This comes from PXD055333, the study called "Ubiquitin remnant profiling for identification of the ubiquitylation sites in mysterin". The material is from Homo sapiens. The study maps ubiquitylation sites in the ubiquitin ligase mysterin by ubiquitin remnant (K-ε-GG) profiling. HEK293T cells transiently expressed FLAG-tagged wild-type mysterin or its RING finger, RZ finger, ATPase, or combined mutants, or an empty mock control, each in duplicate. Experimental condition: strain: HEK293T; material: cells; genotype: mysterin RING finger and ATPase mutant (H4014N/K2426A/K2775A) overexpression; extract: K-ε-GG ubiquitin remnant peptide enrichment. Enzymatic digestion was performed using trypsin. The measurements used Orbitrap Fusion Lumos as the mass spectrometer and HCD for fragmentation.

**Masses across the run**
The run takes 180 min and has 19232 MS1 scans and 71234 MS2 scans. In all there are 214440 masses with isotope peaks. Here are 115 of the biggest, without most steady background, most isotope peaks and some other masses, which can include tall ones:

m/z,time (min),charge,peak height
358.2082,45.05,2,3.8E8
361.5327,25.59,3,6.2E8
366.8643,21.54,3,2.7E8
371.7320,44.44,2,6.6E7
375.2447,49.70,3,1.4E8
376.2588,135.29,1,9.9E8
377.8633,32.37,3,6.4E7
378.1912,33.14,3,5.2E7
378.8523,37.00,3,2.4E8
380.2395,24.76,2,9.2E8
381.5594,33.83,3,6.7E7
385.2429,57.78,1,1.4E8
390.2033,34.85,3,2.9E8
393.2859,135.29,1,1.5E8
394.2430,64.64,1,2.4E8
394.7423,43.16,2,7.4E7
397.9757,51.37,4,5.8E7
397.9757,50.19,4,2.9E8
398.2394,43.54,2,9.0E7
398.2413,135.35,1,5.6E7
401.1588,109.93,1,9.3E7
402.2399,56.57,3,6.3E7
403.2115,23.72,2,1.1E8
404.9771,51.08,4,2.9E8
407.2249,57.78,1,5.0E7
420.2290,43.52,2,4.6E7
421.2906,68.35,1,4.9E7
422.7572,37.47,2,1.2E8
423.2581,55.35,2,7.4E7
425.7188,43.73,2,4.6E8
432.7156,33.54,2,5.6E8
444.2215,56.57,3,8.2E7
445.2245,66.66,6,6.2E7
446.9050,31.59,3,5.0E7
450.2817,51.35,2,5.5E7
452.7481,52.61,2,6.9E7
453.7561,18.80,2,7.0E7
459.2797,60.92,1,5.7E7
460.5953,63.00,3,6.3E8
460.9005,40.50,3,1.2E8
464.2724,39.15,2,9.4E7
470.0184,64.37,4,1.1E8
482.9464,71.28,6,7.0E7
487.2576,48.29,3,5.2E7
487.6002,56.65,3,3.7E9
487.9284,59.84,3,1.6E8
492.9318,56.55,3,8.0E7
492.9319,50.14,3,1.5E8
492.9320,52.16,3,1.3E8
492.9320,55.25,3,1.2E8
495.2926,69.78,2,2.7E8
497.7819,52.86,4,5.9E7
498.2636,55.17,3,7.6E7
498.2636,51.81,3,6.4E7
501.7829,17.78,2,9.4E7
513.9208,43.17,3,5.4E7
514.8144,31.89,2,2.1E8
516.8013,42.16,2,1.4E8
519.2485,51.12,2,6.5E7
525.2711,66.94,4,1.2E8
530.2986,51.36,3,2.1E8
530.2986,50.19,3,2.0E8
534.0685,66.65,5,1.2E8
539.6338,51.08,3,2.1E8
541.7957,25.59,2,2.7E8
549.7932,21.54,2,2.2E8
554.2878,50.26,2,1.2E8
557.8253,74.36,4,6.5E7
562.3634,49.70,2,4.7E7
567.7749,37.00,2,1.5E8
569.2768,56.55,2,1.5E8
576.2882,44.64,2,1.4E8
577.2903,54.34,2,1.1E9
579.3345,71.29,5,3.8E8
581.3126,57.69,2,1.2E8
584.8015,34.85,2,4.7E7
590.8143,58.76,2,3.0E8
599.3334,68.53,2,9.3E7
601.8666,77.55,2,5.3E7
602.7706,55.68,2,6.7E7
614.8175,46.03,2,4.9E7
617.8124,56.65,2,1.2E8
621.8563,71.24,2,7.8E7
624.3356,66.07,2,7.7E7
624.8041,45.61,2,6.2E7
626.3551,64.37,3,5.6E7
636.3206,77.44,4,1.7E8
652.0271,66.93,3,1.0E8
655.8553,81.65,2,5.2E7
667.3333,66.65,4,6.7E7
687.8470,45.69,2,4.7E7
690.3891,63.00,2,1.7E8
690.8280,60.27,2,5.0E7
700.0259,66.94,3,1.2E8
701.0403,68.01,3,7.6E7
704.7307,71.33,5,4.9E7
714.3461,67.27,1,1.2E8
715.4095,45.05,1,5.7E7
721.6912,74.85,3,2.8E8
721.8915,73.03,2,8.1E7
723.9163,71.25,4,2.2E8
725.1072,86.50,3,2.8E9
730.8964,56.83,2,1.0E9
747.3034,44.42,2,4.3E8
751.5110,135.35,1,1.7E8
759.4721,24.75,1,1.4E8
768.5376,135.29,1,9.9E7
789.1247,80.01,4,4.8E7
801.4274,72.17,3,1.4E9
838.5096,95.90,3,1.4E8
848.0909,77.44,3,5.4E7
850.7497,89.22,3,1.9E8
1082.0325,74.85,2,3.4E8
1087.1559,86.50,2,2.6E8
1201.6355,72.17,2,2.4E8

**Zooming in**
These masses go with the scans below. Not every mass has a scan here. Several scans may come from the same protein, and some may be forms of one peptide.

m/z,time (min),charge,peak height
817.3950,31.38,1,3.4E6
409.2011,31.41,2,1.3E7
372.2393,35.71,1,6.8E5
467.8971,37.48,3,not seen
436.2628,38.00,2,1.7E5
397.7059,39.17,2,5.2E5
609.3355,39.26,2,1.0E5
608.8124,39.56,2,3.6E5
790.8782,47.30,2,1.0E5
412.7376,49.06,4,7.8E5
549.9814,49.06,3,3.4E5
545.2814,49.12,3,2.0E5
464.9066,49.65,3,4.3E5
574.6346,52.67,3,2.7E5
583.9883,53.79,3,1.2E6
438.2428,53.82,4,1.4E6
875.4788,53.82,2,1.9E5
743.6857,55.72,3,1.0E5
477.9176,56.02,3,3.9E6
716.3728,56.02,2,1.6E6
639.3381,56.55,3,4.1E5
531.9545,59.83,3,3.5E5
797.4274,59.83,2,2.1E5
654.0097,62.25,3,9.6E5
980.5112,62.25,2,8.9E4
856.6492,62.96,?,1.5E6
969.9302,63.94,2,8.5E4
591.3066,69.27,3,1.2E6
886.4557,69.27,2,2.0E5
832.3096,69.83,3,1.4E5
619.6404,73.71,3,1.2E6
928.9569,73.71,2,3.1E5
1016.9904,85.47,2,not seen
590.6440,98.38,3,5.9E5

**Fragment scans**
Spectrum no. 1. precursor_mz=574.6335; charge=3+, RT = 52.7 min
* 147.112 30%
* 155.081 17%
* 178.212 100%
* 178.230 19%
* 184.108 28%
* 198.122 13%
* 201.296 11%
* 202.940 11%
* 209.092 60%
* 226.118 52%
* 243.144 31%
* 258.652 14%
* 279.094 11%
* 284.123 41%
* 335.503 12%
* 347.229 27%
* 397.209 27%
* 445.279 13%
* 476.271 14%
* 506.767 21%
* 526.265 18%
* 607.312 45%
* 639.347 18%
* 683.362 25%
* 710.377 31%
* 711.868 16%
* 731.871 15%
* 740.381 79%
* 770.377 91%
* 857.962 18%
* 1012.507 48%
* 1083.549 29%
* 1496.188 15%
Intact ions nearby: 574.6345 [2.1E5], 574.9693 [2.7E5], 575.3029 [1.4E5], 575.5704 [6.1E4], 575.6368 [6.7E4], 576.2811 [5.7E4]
Likeliest peptide: NKPGEIAK[+114.0429]YMETVK
Confidence: near certain
Runners-up: none
Annotated peaks:
mz,ion
147.112,y(1)
347.229,y(3)
476.271,y(4)
607.312,y(5)
770.377,y(6)
1012.507,y(7)
506.767,y(7)(2+)
1083.549,y(8)
740.381,y(12)(2+)
243.144,b(2)
526.265,b(5)
639.347,b(6)
710.377,b(7)
731.871,y(12)-NH3(2+)
226.118,b(2)-NH3
155.081,internal PG
284.123,internal PGE
397.209,internal PGEI

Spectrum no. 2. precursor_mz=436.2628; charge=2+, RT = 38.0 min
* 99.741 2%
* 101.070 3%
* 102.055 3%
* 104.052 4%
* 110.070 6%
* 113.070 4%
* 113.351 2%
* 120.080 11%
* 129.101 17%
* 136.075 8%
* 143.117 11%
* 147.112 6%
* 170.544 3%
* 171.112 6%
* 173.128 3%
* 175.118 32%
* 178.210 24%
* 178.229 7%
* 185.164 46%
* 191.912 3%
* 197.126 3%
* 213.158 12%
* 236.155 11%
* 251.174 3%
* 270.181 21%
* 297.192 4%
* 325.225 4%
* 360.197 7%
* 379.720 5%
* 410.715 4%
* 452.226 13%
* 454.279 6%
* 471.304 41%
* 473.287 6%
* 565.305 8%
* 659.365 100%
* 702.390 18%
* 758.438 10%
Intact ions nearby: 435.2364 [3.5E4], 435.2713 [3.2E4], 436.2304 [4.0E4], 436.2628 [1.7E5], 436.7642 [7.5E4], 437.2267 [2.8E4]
Likeliest peptide: LVGMPAKR
Confidence: likely
Runners-up: none
Annotated peaks:
mz,ion
175.118,y(1)
471.304,y(4)
236.155,y(4)(2+)
659.365,y(6)
758.438,y(7)
379.720,y(7)(2+)
213.158,b(2)
270.181,b(3)
454.279,y(4)-NH3
185.164,a(2)
297.192,internal PAK
104.052,immonium M

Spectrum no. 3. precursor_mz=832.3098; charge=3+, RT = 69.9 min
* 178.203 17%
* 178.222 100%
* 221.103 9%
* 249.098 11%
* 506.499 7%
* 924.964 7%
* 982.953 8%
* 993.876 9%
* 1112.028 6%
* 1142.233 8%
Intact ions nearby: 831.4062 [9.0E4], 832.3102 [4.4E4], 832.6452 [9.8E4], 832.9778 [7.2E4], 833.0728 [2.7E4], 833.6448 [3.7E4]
Likeliest peptide: [-17.0265]-QHMENEMAHYAC[+57.0215]DC[+57.0215]WDAESK
Confidence: toss-up
Runners-up: none
Annotated peaks:
mz,ion
993.876,y(16)(2+)
249.098,b(2)
221.103,a(2)

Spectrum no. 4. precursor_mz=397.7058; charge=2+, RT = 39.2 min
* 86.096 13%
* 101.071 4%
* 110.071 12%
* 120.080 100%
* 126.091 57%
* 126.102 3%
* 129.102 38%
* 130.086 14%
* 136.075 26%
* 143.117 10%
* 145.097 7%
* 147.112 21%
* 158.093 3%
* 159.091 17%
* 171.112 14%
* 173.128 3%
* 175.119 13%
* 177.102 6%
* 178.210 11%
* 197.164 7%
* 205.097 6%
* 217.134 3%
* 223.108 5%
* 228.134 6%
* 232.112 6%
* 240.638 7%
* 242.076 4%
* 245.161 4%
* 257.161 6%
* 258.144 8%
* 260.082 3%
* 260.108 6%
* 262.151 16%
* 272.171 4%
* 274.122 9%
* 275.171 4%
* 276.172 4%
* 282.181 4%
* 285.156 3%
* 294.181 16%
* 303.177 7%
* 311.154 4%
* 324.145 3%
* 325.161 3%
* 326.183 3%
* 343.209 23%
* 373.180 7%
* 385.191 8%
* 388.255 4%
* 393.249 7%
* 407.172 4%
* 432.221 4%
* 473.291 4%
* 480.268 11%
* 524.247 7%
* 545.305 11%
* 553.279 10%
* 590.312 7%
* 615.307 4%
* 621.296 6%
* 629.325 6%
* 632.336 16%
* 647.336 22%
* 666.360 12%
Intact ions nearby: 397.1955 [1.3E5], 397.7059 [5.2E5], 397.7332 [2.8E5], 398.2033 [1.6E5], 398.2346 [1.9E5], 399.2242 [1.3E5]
Likeliest peptide: FGSDLQK
Confidence: very likely
Runners-up: none
Annotated peaks:
mz,ion
147.112,y(1)
275.171,y(2)
388.255,y(3)
590.312,y(5)
647.336,y(6)
205.097,b(2)
129.102,y(1)-H2O
130.086,y(1)-NH3
257.161,y(2)-H2O
258.144,y(2)-NH3
629.325,y(6)-H2O
274.122,b(3)-H2O
177.102,a(2)
86.096,immonium L/I
101.071,immonium Q
120.080,immonium F

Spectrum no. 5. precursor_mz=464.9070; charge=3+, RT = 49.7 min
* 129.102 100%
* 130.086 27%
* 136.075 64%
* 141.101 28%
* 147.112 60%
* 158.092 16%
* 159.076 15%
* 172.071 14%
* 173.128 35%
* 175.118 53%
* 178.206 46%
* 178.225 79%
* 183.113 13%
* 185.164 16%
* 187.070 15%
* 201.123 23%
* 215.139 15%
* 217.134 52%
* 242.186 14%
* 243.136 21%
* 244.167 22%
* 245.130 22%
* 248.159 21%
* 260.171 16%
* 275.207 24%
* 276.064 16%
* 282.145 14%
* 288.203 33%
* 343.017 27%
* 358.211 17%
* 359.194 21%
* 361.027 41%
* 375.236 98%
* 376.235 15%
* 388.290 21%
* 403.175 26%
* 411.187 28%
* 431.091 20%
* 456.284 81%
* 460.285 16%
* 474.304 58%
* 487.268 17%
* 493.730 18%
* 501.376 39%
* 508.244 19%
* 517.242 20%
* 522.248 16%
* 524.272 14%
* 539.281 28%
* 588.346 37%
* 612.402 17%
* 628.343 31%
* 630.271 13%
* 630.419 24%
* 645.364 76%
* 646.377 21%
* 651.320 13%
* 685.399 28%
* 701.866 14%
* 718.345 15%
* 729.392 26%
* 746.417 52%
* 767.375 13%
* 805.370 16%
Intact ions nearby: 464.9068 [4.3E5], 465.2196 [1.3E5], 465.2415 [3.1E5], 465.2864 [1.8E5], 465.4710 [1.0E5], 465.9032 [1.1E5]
Likeliest peptide: K[+114.0429]C[+57.0215]PFTGNVSIR
Confidence: near certain
Runners-up: none
Annotated peaks:
mz,ion
175.118,y(1)
288.203,y(2)
375.236,y(3)
474.304,y(4)
588.346,y(5)
645.364,y(6)
746.417,y(7)
403.175,b(2)
805.370,b(6)
158.092,y(1)-NH3
358.211,y(3)-NH3
628.343,y(6)-NH3
729.392,y(7)-NH3
630.271,b(4)-NH3
517.242,internal PFTGN

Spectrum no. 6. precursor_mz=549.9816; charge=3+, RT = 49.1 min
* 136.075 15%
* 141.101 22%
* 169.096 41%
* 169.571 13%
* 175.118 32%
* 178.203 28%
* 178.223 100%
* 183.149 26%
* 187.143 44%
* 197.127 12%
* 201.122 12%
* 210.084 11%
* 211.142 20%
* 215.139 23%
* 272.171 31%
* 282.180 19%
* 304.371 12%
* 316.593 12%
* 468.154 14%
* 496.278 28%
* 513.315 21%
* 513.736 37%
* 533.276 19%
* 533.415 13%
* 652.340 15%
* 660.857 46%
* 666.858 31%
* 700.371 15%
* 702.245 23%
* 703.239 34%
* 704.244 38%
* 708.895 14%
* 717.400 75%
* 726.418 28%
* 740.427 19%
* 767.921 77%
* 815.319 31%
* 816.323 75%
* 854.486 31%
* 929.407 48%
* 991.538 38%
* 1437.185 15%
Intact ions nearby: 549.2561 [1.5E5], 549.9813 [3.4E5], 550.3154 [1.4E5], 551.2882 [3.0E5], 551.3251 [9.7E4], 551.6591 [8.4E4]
Likeliest peptide: ITLSK[+114.0429]HQNVQLPR
Confidence: near certain
Runners-up: none
Annotated peaks:
mz,ion
175.118,y(1)
272.171,y(2)
513.315,y(4)
726.418,y(6)
854.486,y(7)
991.538,y(8)
496.278,y(8)(2+)
660.857,y(10)(2+)
717.400,y(11)(2+)
767.921,y(12)(2+)
215.139,b(2)
652.340,y(10)-NH3(2+)
708.895,y(11)-NH3(2+)
197.127,b(2)-H2O
187.143,a(2)
183.149,internal LP-CO
201.122,internal LS
211.142,internal LP

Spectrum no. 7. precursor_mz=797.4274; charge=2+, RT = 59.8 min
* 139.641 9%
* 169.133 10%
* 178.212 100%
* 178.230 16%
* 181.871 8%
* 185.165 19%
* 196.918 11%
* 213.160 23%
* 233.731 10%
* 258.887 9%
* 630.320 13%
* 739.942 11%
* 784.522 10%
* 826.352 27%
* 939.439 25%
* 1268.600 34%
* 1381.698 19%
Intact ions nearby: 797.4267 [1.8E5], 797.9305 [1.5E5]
Likeliest peptide: LVLSK[+114.0429]LYEEGSNK
Confidence: very likely
Runners-up: none
Annotated peaks:
mz,ion
826.352,y(7)
939.439,y(8)
1268.600,y(10)
1381.698,y(11)
213.160,b(2)
185.165,a(2)

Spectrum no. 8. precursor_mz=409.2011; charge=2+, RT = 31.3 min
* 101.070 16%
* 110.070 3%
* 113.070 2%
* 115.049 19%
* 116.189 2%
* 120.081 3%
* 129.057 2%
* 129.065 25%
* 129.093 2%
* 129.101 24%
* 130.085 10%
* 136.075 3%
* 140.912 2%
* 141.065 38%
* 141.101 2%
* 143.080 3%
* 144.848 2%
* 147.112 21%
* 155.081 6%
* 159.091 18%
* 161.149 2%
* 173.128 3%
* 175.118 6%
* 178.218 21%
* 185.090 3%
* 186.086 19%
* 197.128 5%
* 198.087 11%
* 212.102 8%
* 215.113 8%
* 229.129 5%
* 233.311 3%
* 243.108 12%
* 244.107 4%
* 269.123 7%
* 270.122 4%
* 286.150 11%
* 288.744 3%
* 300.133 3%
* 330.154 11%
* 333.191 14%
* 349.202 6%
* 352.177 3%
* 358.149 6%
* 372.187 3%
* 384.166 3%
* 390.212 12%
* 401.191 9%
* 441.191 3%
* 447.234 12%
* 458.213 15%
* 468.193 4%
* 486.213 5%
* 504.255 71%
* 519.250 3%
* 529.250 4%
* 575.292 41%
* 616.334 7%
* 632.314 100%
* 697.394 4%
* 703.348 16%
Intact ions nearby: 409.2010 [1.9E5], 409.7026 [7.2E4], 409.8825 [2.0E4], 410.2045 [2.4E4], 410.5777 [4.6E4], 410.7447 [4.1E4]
Likeliest peptide: GGAGAGGGWK
Confidence: near certain
Runners-up: none
Annotated peaks:
mz,ion
147.112,y(1)
333.191,y(2)
390.212,y(3)
447.234,y(4)
504.255,y(5)
575.292,y(6)
632.314,y(7)
703.348,y(8)
352.177,y(8)(2+)
115.049,b(2)
186.086,b(3)
243.108,b(4)
129.101,y(1)-H2O
130.085,y(1)-NH3
215.113,a(4)
101.070,internal GA-CO
129.065,internal GA
244.107,internal GW
358.149,internal GGGW
159.091,immonium W

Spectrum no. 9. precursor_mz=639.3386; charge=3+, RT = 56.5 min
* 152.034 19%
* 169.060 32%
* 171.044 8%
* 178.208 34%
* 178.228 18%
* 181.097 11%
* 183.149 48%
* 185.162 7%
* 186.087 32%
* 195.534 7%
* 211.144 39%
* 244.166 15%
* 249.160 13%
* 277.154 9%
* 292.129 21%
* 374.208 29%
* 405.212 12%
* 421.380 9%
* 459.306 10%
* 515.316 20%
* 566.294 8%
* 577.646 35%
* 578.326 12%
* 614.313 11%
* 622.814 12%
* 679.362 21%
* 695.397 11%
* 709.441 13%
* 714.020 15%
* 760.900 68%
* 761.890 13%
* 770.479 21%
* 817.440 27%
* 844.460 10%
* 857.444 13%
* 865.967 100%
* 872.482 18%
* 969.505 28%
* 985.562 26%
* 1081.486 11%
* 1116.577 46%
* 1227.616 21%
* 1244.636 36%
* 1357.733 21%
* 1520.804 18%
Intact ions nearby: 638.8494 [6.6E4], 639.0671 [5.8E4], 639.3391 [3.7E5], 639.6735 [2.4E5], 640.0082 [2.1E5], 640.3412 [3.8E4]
Likeliest peptide: GQPIYIQFSNHKELK[+114.0429]
Confidence: likely
Runners-up: GQPIYIQFSNHK[+114.0429]ELK [long shot]
Same sequence; the site is what is uncertain.
Annotated peaks for the leading candidate:
mz,ion
969.505,y(7)
1116.577,y(8)
1244.636,y(9)
622.814,y(9)(2+)
1357.733,y(10)
679.362,y(10)(2+)
1520.804,y(11)
760.900,y(11)(2+)
817.440,y(12)(2+)
865.967,y(13)(2+)
577.646,y(13)(3+)
186.087,b(2)
1227.616,y(9)-NH3
614.313,y(9)-NH3(2+)
857.444,y(13)-NH3(2+)
169.060,b(2)-NH3
183.149,internal PI-CO
211.144,internal PI
249.160,internal IY-CO
277.154,internal IY
374.208,internal PIY
405.212,internal YIQ

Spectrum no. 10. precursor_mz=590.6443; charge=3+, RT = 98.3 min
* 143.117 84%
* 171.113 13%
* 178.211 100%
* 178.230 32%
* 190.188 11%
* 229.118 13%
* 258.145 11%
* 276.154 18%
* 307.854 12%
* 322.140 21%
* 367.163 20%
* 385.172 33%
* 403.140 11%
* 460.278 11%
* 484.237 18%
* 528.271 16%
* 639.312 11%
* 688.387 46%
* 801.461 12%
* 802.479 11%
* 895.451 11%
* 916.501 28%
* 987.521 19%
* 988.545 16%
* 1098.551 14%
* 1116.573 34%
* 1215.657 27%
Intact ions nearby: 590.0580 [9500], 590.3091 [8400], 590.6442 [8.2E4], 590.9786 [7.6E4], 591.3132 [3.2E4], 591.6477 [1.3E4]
Likeliest peptide: unknown

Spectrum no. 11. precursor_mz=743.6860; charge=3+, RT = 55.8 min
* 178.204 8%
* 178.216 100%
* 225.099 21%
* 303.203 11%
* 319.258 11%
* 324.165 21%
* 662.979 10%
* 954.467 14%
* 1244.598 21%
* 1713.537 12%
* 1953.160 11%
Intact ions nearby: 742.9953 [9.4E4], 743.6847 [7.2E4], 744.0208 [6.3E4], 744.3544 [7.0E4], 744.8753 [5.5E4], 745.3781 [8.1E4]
Likeliest peptide: SHVATC[+57.0215]SK[+114.0429]YQNYIMEGVK
Confidence: toss-up
Runners-up: none
Annotated peaks:
mz,ion
303.203,y(3)
1244.598,y(10)
225.099,b(2)
324.165,b(3)

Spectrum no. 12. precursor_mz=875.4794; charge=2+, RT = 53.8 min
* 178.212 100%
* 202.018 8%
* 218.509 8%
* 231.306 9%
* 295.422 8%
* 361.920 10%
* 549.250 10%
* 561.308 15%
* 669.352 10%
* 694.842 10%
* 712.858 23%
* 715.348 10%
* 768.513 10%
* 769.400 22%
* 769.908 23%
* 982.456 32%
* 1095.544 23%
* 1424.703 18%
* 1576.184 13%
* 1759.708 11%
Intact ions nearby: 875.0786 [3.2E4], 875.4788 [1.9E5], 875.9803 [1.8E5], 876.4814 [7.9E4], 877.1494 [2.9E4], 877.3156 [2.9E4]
Compared with scan 7, this peptide measures about 156.10 Da heavier. Moved by the same mass: scan 7's y(7) to 982.456 (y(8) here), y(8) to 1095.544 (y(9) here), y(10) to 1424.703 (y(11) here).
Likeliest peptide: LVLSK[+114.0429]LYEEGSNKR
Confidence: very likely
Runners-up: none
Annotated peaks:
mz,ion
561.308,y(5)
982.456,y(8)
1095.544,y(9)
669.352,y(10)(2+)
1424.703,y(11)
712.858,y(11)(2+)
769.400,y(12)(2+)
769.908,y(12)(2+) 13C

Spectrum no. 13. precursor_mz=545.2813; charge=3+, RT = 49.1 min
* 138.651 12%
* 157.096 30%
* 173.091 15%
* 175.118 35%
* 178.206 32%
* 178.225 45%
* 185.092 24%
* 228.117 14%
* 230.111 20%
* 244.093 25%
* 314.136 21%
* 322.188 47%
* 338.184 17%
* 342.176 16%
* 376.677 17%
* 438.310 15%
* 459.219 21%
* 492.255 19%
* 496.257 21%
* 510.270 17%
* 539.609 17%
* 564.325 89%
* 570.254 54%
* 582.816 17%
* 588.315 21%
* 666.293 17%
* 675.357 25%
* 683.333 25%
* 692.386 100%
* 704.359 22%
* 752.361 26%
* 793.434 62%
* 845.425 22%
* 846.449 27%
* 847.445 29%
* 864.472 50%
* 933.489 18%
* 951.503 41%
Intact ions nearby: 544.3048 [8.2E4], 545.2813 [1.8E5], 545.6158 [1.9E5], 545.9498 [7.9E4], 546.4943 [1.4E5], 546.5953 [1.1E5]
Likeliest peptide: SPEQQLSATQK[+114.0429]FR
Confidence: near certain
Runners-up: none
Annotated peaks:
mz,ion
175.118,y(1)
322.188,y(2)
564.325,y(3)
692.386,y(4)
793.434,y(5)
864.472,y(6)
951.503,y(7)
185.092,b(2)
314.136,b(3)
570.254,b(5)
683.333,b(6)
675.357,y(4)-NH3
338.184,y(4)-NH3(2+)
847.445,y(6)-NH3
933.489,y(7)-H2O
588.315,y(9)-NH3(2+)
752.361,b(7)-H2O
157.096,a(2)
539.609,parent-NH3(3+)
173.091,internal AT

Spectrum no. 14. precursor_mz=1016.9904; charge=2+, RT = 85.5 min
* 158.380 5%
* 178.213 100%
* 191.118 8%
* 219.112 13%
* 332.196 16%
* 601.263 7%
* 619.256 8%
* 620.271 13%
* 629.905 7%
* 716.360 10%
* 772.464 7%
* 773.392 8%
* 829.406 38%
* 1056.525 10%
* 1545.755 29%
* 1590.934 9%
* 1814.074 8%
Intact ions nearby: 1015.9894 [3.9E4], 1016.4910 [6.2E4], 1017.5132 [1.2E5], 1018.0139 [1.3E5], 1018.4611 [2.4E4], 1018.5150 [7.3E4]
Likeliest peptide: unknown

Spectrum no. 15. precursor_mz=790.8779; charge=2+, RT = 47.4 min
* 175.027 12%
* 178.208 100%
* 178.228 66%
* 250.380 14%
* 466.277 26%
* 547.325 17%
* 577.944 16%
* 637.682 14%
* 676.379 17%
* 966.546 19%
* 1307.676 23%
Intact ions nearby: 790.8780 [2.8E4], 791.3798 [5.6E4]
Likeliest peptide: GGC[+57.0215]PGGEATLSQPPPR
Confidence: toss-up
Runners-up: none
Annotated peaks:
mz,ion
466.277,y(4)
966.546,y(9)

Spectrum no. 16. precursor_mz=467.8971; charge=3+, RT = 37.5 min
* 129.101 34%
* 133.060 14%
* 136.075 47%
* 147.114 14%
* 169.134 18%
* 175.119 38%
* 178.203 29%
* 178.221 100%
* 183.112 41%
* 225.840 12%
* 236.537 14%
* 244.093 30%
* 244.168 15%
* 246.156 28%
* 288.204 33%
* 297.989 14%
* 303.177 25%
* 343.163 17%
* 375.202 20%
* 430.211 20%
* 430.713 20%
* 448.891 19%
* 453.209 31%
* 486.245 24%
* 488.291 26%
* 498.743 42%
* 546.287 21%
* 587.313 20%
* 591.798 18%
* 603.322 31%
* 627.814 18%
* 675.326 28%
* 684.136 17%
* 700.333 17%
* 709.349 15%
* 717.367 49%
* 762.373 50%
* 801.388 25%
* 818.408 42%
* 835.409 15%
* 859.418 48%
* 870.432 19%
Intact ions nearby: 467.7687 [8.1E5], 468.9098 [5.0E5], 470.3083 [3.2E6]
Likeliest peptide: YK[+114.0429]HPSEEELR
Confidence: near certain
Runners-up: none
Annotated peaks:
mz,ion
175.119,y(1)
288.204,y(2)
546.287,y(4)
675.326,y(5)
762.373,y(6)
859.418,y(7)
430.211,y(7)(2+)
498.743,y(8)(2+)
709.349,b(5)-H2O
136.075,immonium Y
430.713,y(7)(2+) 13C

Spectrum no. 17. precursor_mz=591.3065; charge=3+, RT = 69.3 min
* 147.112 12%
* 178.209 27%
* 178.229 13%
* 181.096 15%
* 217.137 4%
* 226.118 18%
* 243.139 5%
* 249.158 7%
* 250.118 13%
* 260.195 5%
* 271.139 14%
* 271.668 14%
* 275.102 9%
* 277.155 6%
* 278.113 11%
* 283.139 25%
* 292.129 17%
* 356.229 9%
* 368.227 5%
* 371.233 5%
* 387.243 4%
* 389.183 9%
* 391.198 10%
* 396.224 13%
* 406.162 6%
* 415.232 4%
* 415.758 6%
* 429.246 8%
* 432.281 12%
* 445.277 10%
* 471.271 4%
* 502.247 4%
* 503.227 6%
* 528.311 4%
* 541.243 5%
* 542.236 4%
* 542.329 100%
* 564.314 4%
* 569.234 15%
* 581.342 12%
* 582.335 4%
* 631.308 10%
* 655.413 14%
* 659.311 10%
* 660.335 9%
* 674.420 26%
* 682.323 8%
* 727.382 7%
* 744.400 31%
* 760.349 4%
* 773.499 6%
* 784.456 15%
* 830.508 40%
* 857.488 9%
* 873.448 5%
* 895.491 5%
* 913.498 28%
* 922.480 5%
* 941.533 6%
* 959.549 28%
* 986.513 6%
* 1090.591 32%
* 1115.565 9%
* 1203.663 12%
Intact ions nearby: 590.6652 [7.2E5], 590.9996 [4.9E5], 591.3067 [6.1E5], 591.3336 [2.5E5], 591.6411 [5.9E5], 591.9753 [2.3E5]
Likeliest peptide: YQNYIMEGVK[+114.0429]ATIK
Confidence: near certain
Runners-up: none
Annotated peaks:
mz,ion
147.112,y(1)
260.195,y(2)
432.281,y(4)
674.420,y(5)
387.243,y(6)(2+)
830.508,y(7)
415.758,y(7)(2+)
959.549,y(8)
1090.591,y(9)
1203.663,y(10)
292.129,b(2)
569.234,b(4)
682.323,b(5)
941.533,y(8)-H2O
471.271,y(8)-H2O(2+)
275.102,b(2)-NH3
541.243,a(4)
391.198,internal NYI
415.232,internal K[+114.0429]AT
528.311,internal K[+114.0429]ATI

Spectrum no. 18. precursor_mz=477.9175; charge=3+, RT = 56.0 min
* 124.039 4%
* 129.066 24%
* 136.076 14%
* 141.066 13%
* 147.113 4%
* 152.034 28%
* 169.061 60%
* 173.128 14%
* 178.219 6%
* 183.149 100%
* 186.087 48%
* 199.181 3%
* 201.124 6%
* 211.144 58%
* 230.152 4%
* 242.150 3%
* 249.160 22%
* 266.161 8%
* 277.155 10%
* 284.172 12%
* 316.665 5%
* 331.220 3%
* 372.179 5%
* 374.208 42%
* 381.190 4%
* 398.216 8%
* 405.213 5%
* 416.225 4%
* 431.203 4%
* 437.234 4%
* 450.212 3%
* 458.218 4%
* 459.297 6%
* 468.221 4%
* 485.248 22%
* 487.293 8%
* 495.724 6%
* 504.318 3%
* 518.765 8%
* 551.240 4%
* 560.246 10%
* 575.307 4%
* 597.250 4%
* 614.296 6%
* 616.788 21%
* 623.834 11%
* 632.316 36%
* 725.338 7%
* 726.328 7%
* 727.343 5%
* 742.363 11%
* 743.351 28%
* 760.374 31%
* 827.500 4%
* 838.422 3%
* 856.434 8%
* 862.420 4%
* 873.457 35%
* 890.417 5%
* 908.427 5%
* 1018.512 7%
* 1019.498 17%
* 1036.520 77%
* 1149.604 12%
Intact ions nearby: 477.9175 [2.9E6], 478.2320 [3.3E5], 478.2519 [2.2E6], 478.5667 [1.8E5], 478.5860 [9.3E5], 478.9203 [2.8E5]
Likeliest peptide: GQPIYIQFSNHK
Confidence: near certain
Runners-up: none
Annotated peaks:
mz,ion
147.113,y(1)
284.172,y(2)
398.216,y(3)
485.248,y(4)
632.316,y(5)
316.665,y(5)(2+)
760.374,y(6)
873.457,y(7)
437.234,y(7)(2+)
1036.520,y(8)
518.765,y(8)(2+)
1149.604,y(9)
575.307,y(9)(2+)
623.834,y(10)(2+)
416.225,y(10)(3+)
186.087,b(2)
266.161,y(2)-H2O
381.190,y(3)-NH3
468.221,y(4)-NH3
742.363,y(6)-H2O
743.351,y(6)-NH3
372.179,y(6)-NH3(2+)
856.434,y(7)-NH3
1018.512,y(8)-H2O
1019.498,y(8)-NH3
169.061,b(2)-NH3
183.149,internal PI-CO
211.144,internal PI
242.150,internal IQ
249.160,internal IY-CO
277.155,internal IY
374.208,internal PIY
405.213,internal YIQ
487.293,internal PIYI
136.076,immonium Y

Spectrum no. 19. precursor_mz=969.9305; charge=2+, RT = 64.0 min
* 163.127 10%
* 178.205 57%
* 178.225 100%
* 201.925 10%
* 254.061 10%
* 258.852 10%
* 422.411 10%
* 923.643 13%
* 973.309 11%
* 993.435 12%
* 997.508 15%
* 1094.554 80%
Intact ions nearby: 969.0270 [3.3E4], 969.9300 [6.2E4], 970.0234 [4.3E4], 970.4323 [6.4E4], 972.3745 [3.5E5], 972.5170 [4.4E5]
Likeliest peptide: DILQSC[+57.0215]QTSEEC[+57.0215]ELAR
Confidence: toss-up
Runners-up: none
Annotated peaks:
mz,ion
993.435,y(8)

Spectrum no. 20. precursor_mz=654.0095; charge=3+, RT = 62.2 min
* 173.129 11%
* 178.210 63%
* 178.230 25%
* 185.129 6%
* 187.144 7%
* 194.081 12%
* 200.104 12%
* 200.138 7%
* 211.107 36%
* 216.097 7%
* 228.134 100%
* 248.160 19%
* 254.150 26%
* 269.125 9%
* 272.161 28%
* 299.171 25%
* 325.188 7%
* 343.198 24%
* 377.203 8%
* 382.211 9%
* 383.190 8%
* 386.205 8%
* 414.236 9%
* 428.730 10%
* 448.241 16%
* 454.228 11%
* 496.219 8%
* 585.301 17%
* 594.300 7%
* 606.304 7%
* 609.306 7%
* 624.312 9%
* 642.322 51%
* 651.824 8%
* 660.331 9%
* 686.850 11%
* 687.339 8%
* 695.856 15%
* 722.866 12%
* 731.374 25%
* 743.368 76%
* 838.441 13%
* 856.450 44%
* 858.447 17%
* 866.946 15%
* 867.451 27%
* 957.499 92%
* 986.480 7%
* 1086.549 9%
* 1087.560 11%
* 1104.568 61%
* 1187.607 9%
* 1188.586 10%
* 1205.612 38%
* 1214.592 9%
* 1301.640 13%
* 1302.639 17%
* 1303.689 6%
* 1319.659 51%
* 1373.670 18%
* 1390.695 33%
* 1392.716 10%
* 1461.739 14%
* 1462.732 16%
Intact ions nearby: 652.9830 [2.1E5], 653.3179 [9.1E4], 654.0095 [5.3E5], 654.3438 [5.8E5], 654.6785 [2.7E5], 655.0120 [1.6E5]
Likeliest peptide: VQASLAANTFTITGHAETK
Confidence: near certain
Runners-up: none
Annotated peaks:
mz,ion
248.160,y(2)
377.203,y(3)
448.241,y(4)
585.301,y(5)
642.322,y(6)
743.368,y(7)
428.730,y(8)(2+)
957.499,y(9)
1205.612,y(11)
1319.659,y(12)
660.331,y(12)(2+)
1390.695,y(13)
695.856,y(13)(2+)
1461.739,y(14)
731.374,y(14)(2+)
866.946,y(17)(2+)
228.134,b(2)
299.171,b(3)
386.205,b(4)
856.450,b(9)
1104.568,b(11)
624.312,y(6)-H2O
1187.607,y(11)-H2O
1188.586,y(11)-NH3
594.300,y(11)-H2O(2+)
1301.640,y(12)-H2O
1302.639,y(12)-NH3
651.824,y(12)-NH3(2+)
1373.670,y(13)-NH3
686.850,y(13)-H2O(2+)
687.339,y(13)-NH3(2+)
211.107,b(2)-NH3
838.441,b(9)-H2O
1086.549,b(11)-H2O
200.138,a(2)
185.129,internal LA
200.104,internal QA
216.097,internal NT
254.150,internal ASL-H2O
272.161,internal ASL
343.198,internal ASLA
867.451,y(17)(2+) 13C
1087.560,b(11)-H2O 13C
1462.732,y(14) 13C

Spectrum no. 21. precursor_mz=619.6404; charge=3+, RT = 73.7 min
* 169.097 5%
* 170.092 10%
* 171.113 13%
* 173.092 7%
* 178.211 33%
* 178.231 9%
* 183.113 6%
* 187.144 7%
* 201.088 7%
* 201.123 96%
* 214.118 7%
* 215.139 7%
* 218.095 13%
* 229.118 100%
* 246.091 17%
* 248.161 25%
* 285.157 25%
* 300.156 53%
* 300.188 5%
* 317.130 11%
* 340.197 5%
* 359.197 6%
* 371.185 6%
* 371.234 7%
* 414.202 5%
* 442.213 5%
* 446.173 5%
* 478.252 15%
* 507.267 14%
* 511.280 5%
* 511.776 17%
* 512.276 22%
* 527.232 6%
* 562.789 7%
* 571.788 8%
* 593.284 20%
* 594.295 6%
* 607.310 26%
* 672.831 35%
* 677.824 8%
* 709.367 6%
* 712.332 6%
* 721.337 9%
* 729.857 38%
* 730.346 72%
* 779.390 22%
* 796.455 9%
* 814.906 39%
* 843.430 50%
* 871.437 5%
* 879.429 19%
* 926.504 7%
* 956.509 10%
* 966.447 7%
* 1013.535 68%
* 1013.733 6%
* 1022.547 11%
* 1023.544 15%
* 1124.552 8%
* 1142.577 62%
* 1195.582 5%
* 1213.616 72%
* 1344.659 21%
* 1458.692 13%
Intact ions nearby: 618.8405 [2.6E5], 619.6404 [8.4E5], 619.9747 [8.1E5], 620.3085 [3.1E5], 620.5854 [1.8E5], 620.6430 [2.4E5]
Likeliest peptide: VEAVNMAEGIIHDTETK
Confidence: near certain
Runners-up: none
Annotated peaks:
mz,ion
248.161,y(2)
478.252,y(4)
593.284,y(5)
730.346,y(6)
843.430,y(7)
956.509,y(8)
1013.535,y(9)
507.267,y(9)(2+)
1142.577,y(10)
571.788,y(10)(2+)
1213.616,y(11)
607.310,y(11)(2+)
1344.659,y(12)
672.831,y(12)(2+)
1458.692,y(13)
729.857,y(13)(2+)
779.390,y(14)(2+)
814.906,y(15)(2+)
879.429,y(16)(2+)
229.118,b(2)
300.156,b(3)
359.197,y(3)-H2O
712.332,y(6)-H2O
1124.552,y(10)-H2O
562.789,y(10)-H2O(2+)
1195.582,y(11)-H2O
721.337,y(13)-NH3(2+)
201.123,a(2)
171.113,internal AV
173.092,internal EA-CO
201.088,internal EA
214.118,internal VN
218.095,internal NM-CO
246.091,internal NM
285.157,internal AVN
317.130,internal NMA
414.202,internal EAVN
446.173,internal NMAE

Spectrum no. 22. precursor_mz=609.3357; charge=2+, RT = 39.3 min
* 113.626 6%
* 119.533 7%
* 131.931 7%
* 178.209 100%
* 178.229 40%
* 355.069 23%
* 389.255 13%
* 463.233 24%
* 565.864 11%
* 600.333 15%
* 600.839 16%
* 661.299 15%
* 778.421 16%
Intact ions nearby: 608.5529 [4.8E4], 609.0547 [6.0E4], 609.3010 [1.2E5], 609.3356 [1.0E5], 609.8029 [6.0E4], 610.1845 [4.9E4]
Likeliest peptide: QPTIFQNK[+114.0429]K
Confidence: very likely
Runners-up: QPTIFQNKK[+114.0429] [long shot]
Same sequence; the site is what is uncertain.
Annotated peaks for the leading candidate:
mz,ion
389.255,y(2)
778.421,y(5)
600.333,parent-H2O(2+)
600.839,parent-H2O(2+) 13C

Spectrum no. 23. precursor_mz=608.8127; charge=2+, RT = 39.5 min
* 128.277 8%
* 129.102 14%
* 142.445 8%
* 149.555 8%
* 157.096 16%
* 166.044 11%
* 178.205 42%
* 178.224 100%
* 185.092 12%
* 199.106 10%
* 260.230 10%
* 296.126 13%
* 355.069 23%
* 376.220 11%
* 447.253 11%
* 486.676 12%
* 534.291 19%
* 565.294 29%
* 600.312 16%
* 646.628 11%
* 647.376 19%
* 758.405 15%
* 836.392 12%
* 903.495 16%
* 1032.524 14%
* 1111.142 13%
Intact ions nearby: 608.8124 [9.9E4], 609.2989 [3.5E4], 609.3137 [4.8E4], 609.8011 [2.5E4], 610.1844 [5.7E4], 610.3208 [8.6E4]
Relative to scan 13, the neutral mass is about 417.21 Da lighter. The peaks in common include that scan's b(2). Shifted by that mass: scan 13's y(5) to 376.220 (y(3) here), y(6) to 447.253 (y(4) here), y(7) to 534.291 (y(5) here).
Likeliest peptide: SPEQQLSATQK
Confidence: near certain
Runners-up: none
Annotated peaks:
mz,ion
376.220,y(3)
447.253,y(4)
534.291,y(5)
647.376,y(6)
903.495,y(8)
1032.524,y(9)
565.294,y(10)(2+)
185.092,b(2)
129.102,y(1)-H2O
758.405,y(7)-NH3
296.126,b(3)-H2O
157.096,a(2)

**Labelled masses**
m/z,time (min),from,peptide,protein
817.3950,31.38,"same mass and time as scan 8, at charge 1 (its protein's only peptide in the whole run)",GGAGAGGGWK,GLG1 (rests on one peptide)
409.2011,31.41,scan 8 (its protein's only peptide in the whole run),GGAGAGGGWK,GLG1 (rests on one peptide)
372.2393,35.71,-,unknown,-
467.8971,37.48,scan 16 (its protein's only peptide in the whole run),YK[+114.0429]HPSEEELR,TMEM161A (rests on one peptide)
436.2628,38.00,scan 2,LVGMPAKR (uncertain),"HSPA9, if the peptide is right"
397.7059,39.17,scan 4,FGSDLQK,VRK1
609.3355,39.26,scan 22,QPTIFQNK[+114.0429]K (site uncertain),RPS11
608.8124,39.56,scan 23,SPEQQLSATQK,KPNA1
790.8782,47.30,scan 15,GGC[+57.0215]PGGEATLSQPPPR (uncertain),"BTF3, if the peptide is right"
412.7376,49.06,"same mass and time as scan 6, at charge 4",ITLSK[+114.0429]HQNVQLPR,PTBP1
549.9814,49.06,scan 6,ITLSK[+114.0429]HQNVQLPR,PTBP1
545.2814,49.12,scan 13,SPEQQLSATQK[+114.0429]FR,KPNA1
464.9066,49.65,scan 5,K[+114.0429]C[+57.0215]PFTGNVSIR,RPS11
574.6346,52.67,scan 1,NKPGEIAK[+114.0429]YMETVK,VRK1
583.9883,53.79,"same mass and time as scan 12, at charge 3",LVLSK[+114.0429]LYEEGSNKR,PSMA3
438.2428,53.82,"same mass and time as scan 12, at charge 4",LVLSK[+114.0429]LYEEGSNKR,PSMA3
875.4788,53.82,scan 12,LVLSK[+114.0429]LYEEGSNKR,PSMA3
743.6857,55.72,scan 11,SHVATC[+57.0215]SK[+114.0429]YQNYIMEGVK (uncertain),"RNF114, if the peptide is right"
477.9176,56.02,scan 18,GQPIYIQFSNHK,PTBP1
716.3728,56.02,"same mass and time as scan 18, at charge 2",GQPIYIQFSNHK,PTBP1
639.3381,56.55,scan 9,GQPIYIQFSNHKELK[+114.0429] (site uncertain),PTBP1
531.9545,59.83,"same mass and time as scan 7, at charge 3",LVLSK[+114.0429]LYEEGSNK,PSMA3
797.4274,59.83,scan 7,LVLSK[+114.0429]LYEEGSNK,PSMA3
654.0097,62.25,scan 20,VQASLAANTFTITGHAETK,BTF3
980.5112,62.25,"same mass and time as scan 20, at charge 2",VQASLAANTFTITGHAETK,BTF3
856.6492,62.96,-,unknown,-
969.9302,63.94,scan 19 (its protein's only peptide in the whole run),DILQSC[+57.0215]QTSEEC[+57.0215]ELAR (uncertain),"MINPP1, if the peptide is right (rests on one peptide)"
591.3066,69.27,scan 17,YQNYIMEGVK[+114.0429]ATIK,RNF114
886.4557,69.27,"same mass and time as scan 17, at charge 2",YQNYIMEGVK[+114.0429]ATIK,RNF114
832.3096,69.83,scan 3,[-17.0265]-QHMENEMAHYAC[+57.0215]DC[+57.0215]WDAESK (uncertain),"GARS1, if the peptide is right"
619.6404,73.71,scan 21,VEAVNMAEGIIHDTETK,HSPA9
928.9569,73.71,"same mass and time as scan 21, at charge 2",VEAVNMAEGIIHDTETK,HSPA9
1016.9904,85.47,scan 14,unknown,-
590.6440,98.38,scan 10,unknown,-

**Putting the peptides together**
- Scans 1 and 4: 2 peptides of Serine/threonine-protein kinase VRK1 (VRK1, Q99986). These scans cover residues 134-140 and 294-307 of its 396 residues.
- Scans 5 and 22: 2 peptides of Small ribosomal subunit protein uS17 (RPS11, P62280). These scans cover residues 13-21 and 59-69 of its 158 residues.
- Scans 6, 9 and 18: 3 peptides of Polypyrimidine tract-binding protein 1 (PTBP1, P26599). These scans cover residues 123-137 and 432-444 of its 557 residues.
- Scans 7 and 12: 2 peptides of Proteasome subunit alpha type-3 (PSMA3, P25788). These scans cover residues 53-66 of its 255 residues.
- Scans 13 and 23: 2 peptides of Importin subunit alpha-5 (KPNA1, P52294). These scans cover residues 95-107 of its 538 residues.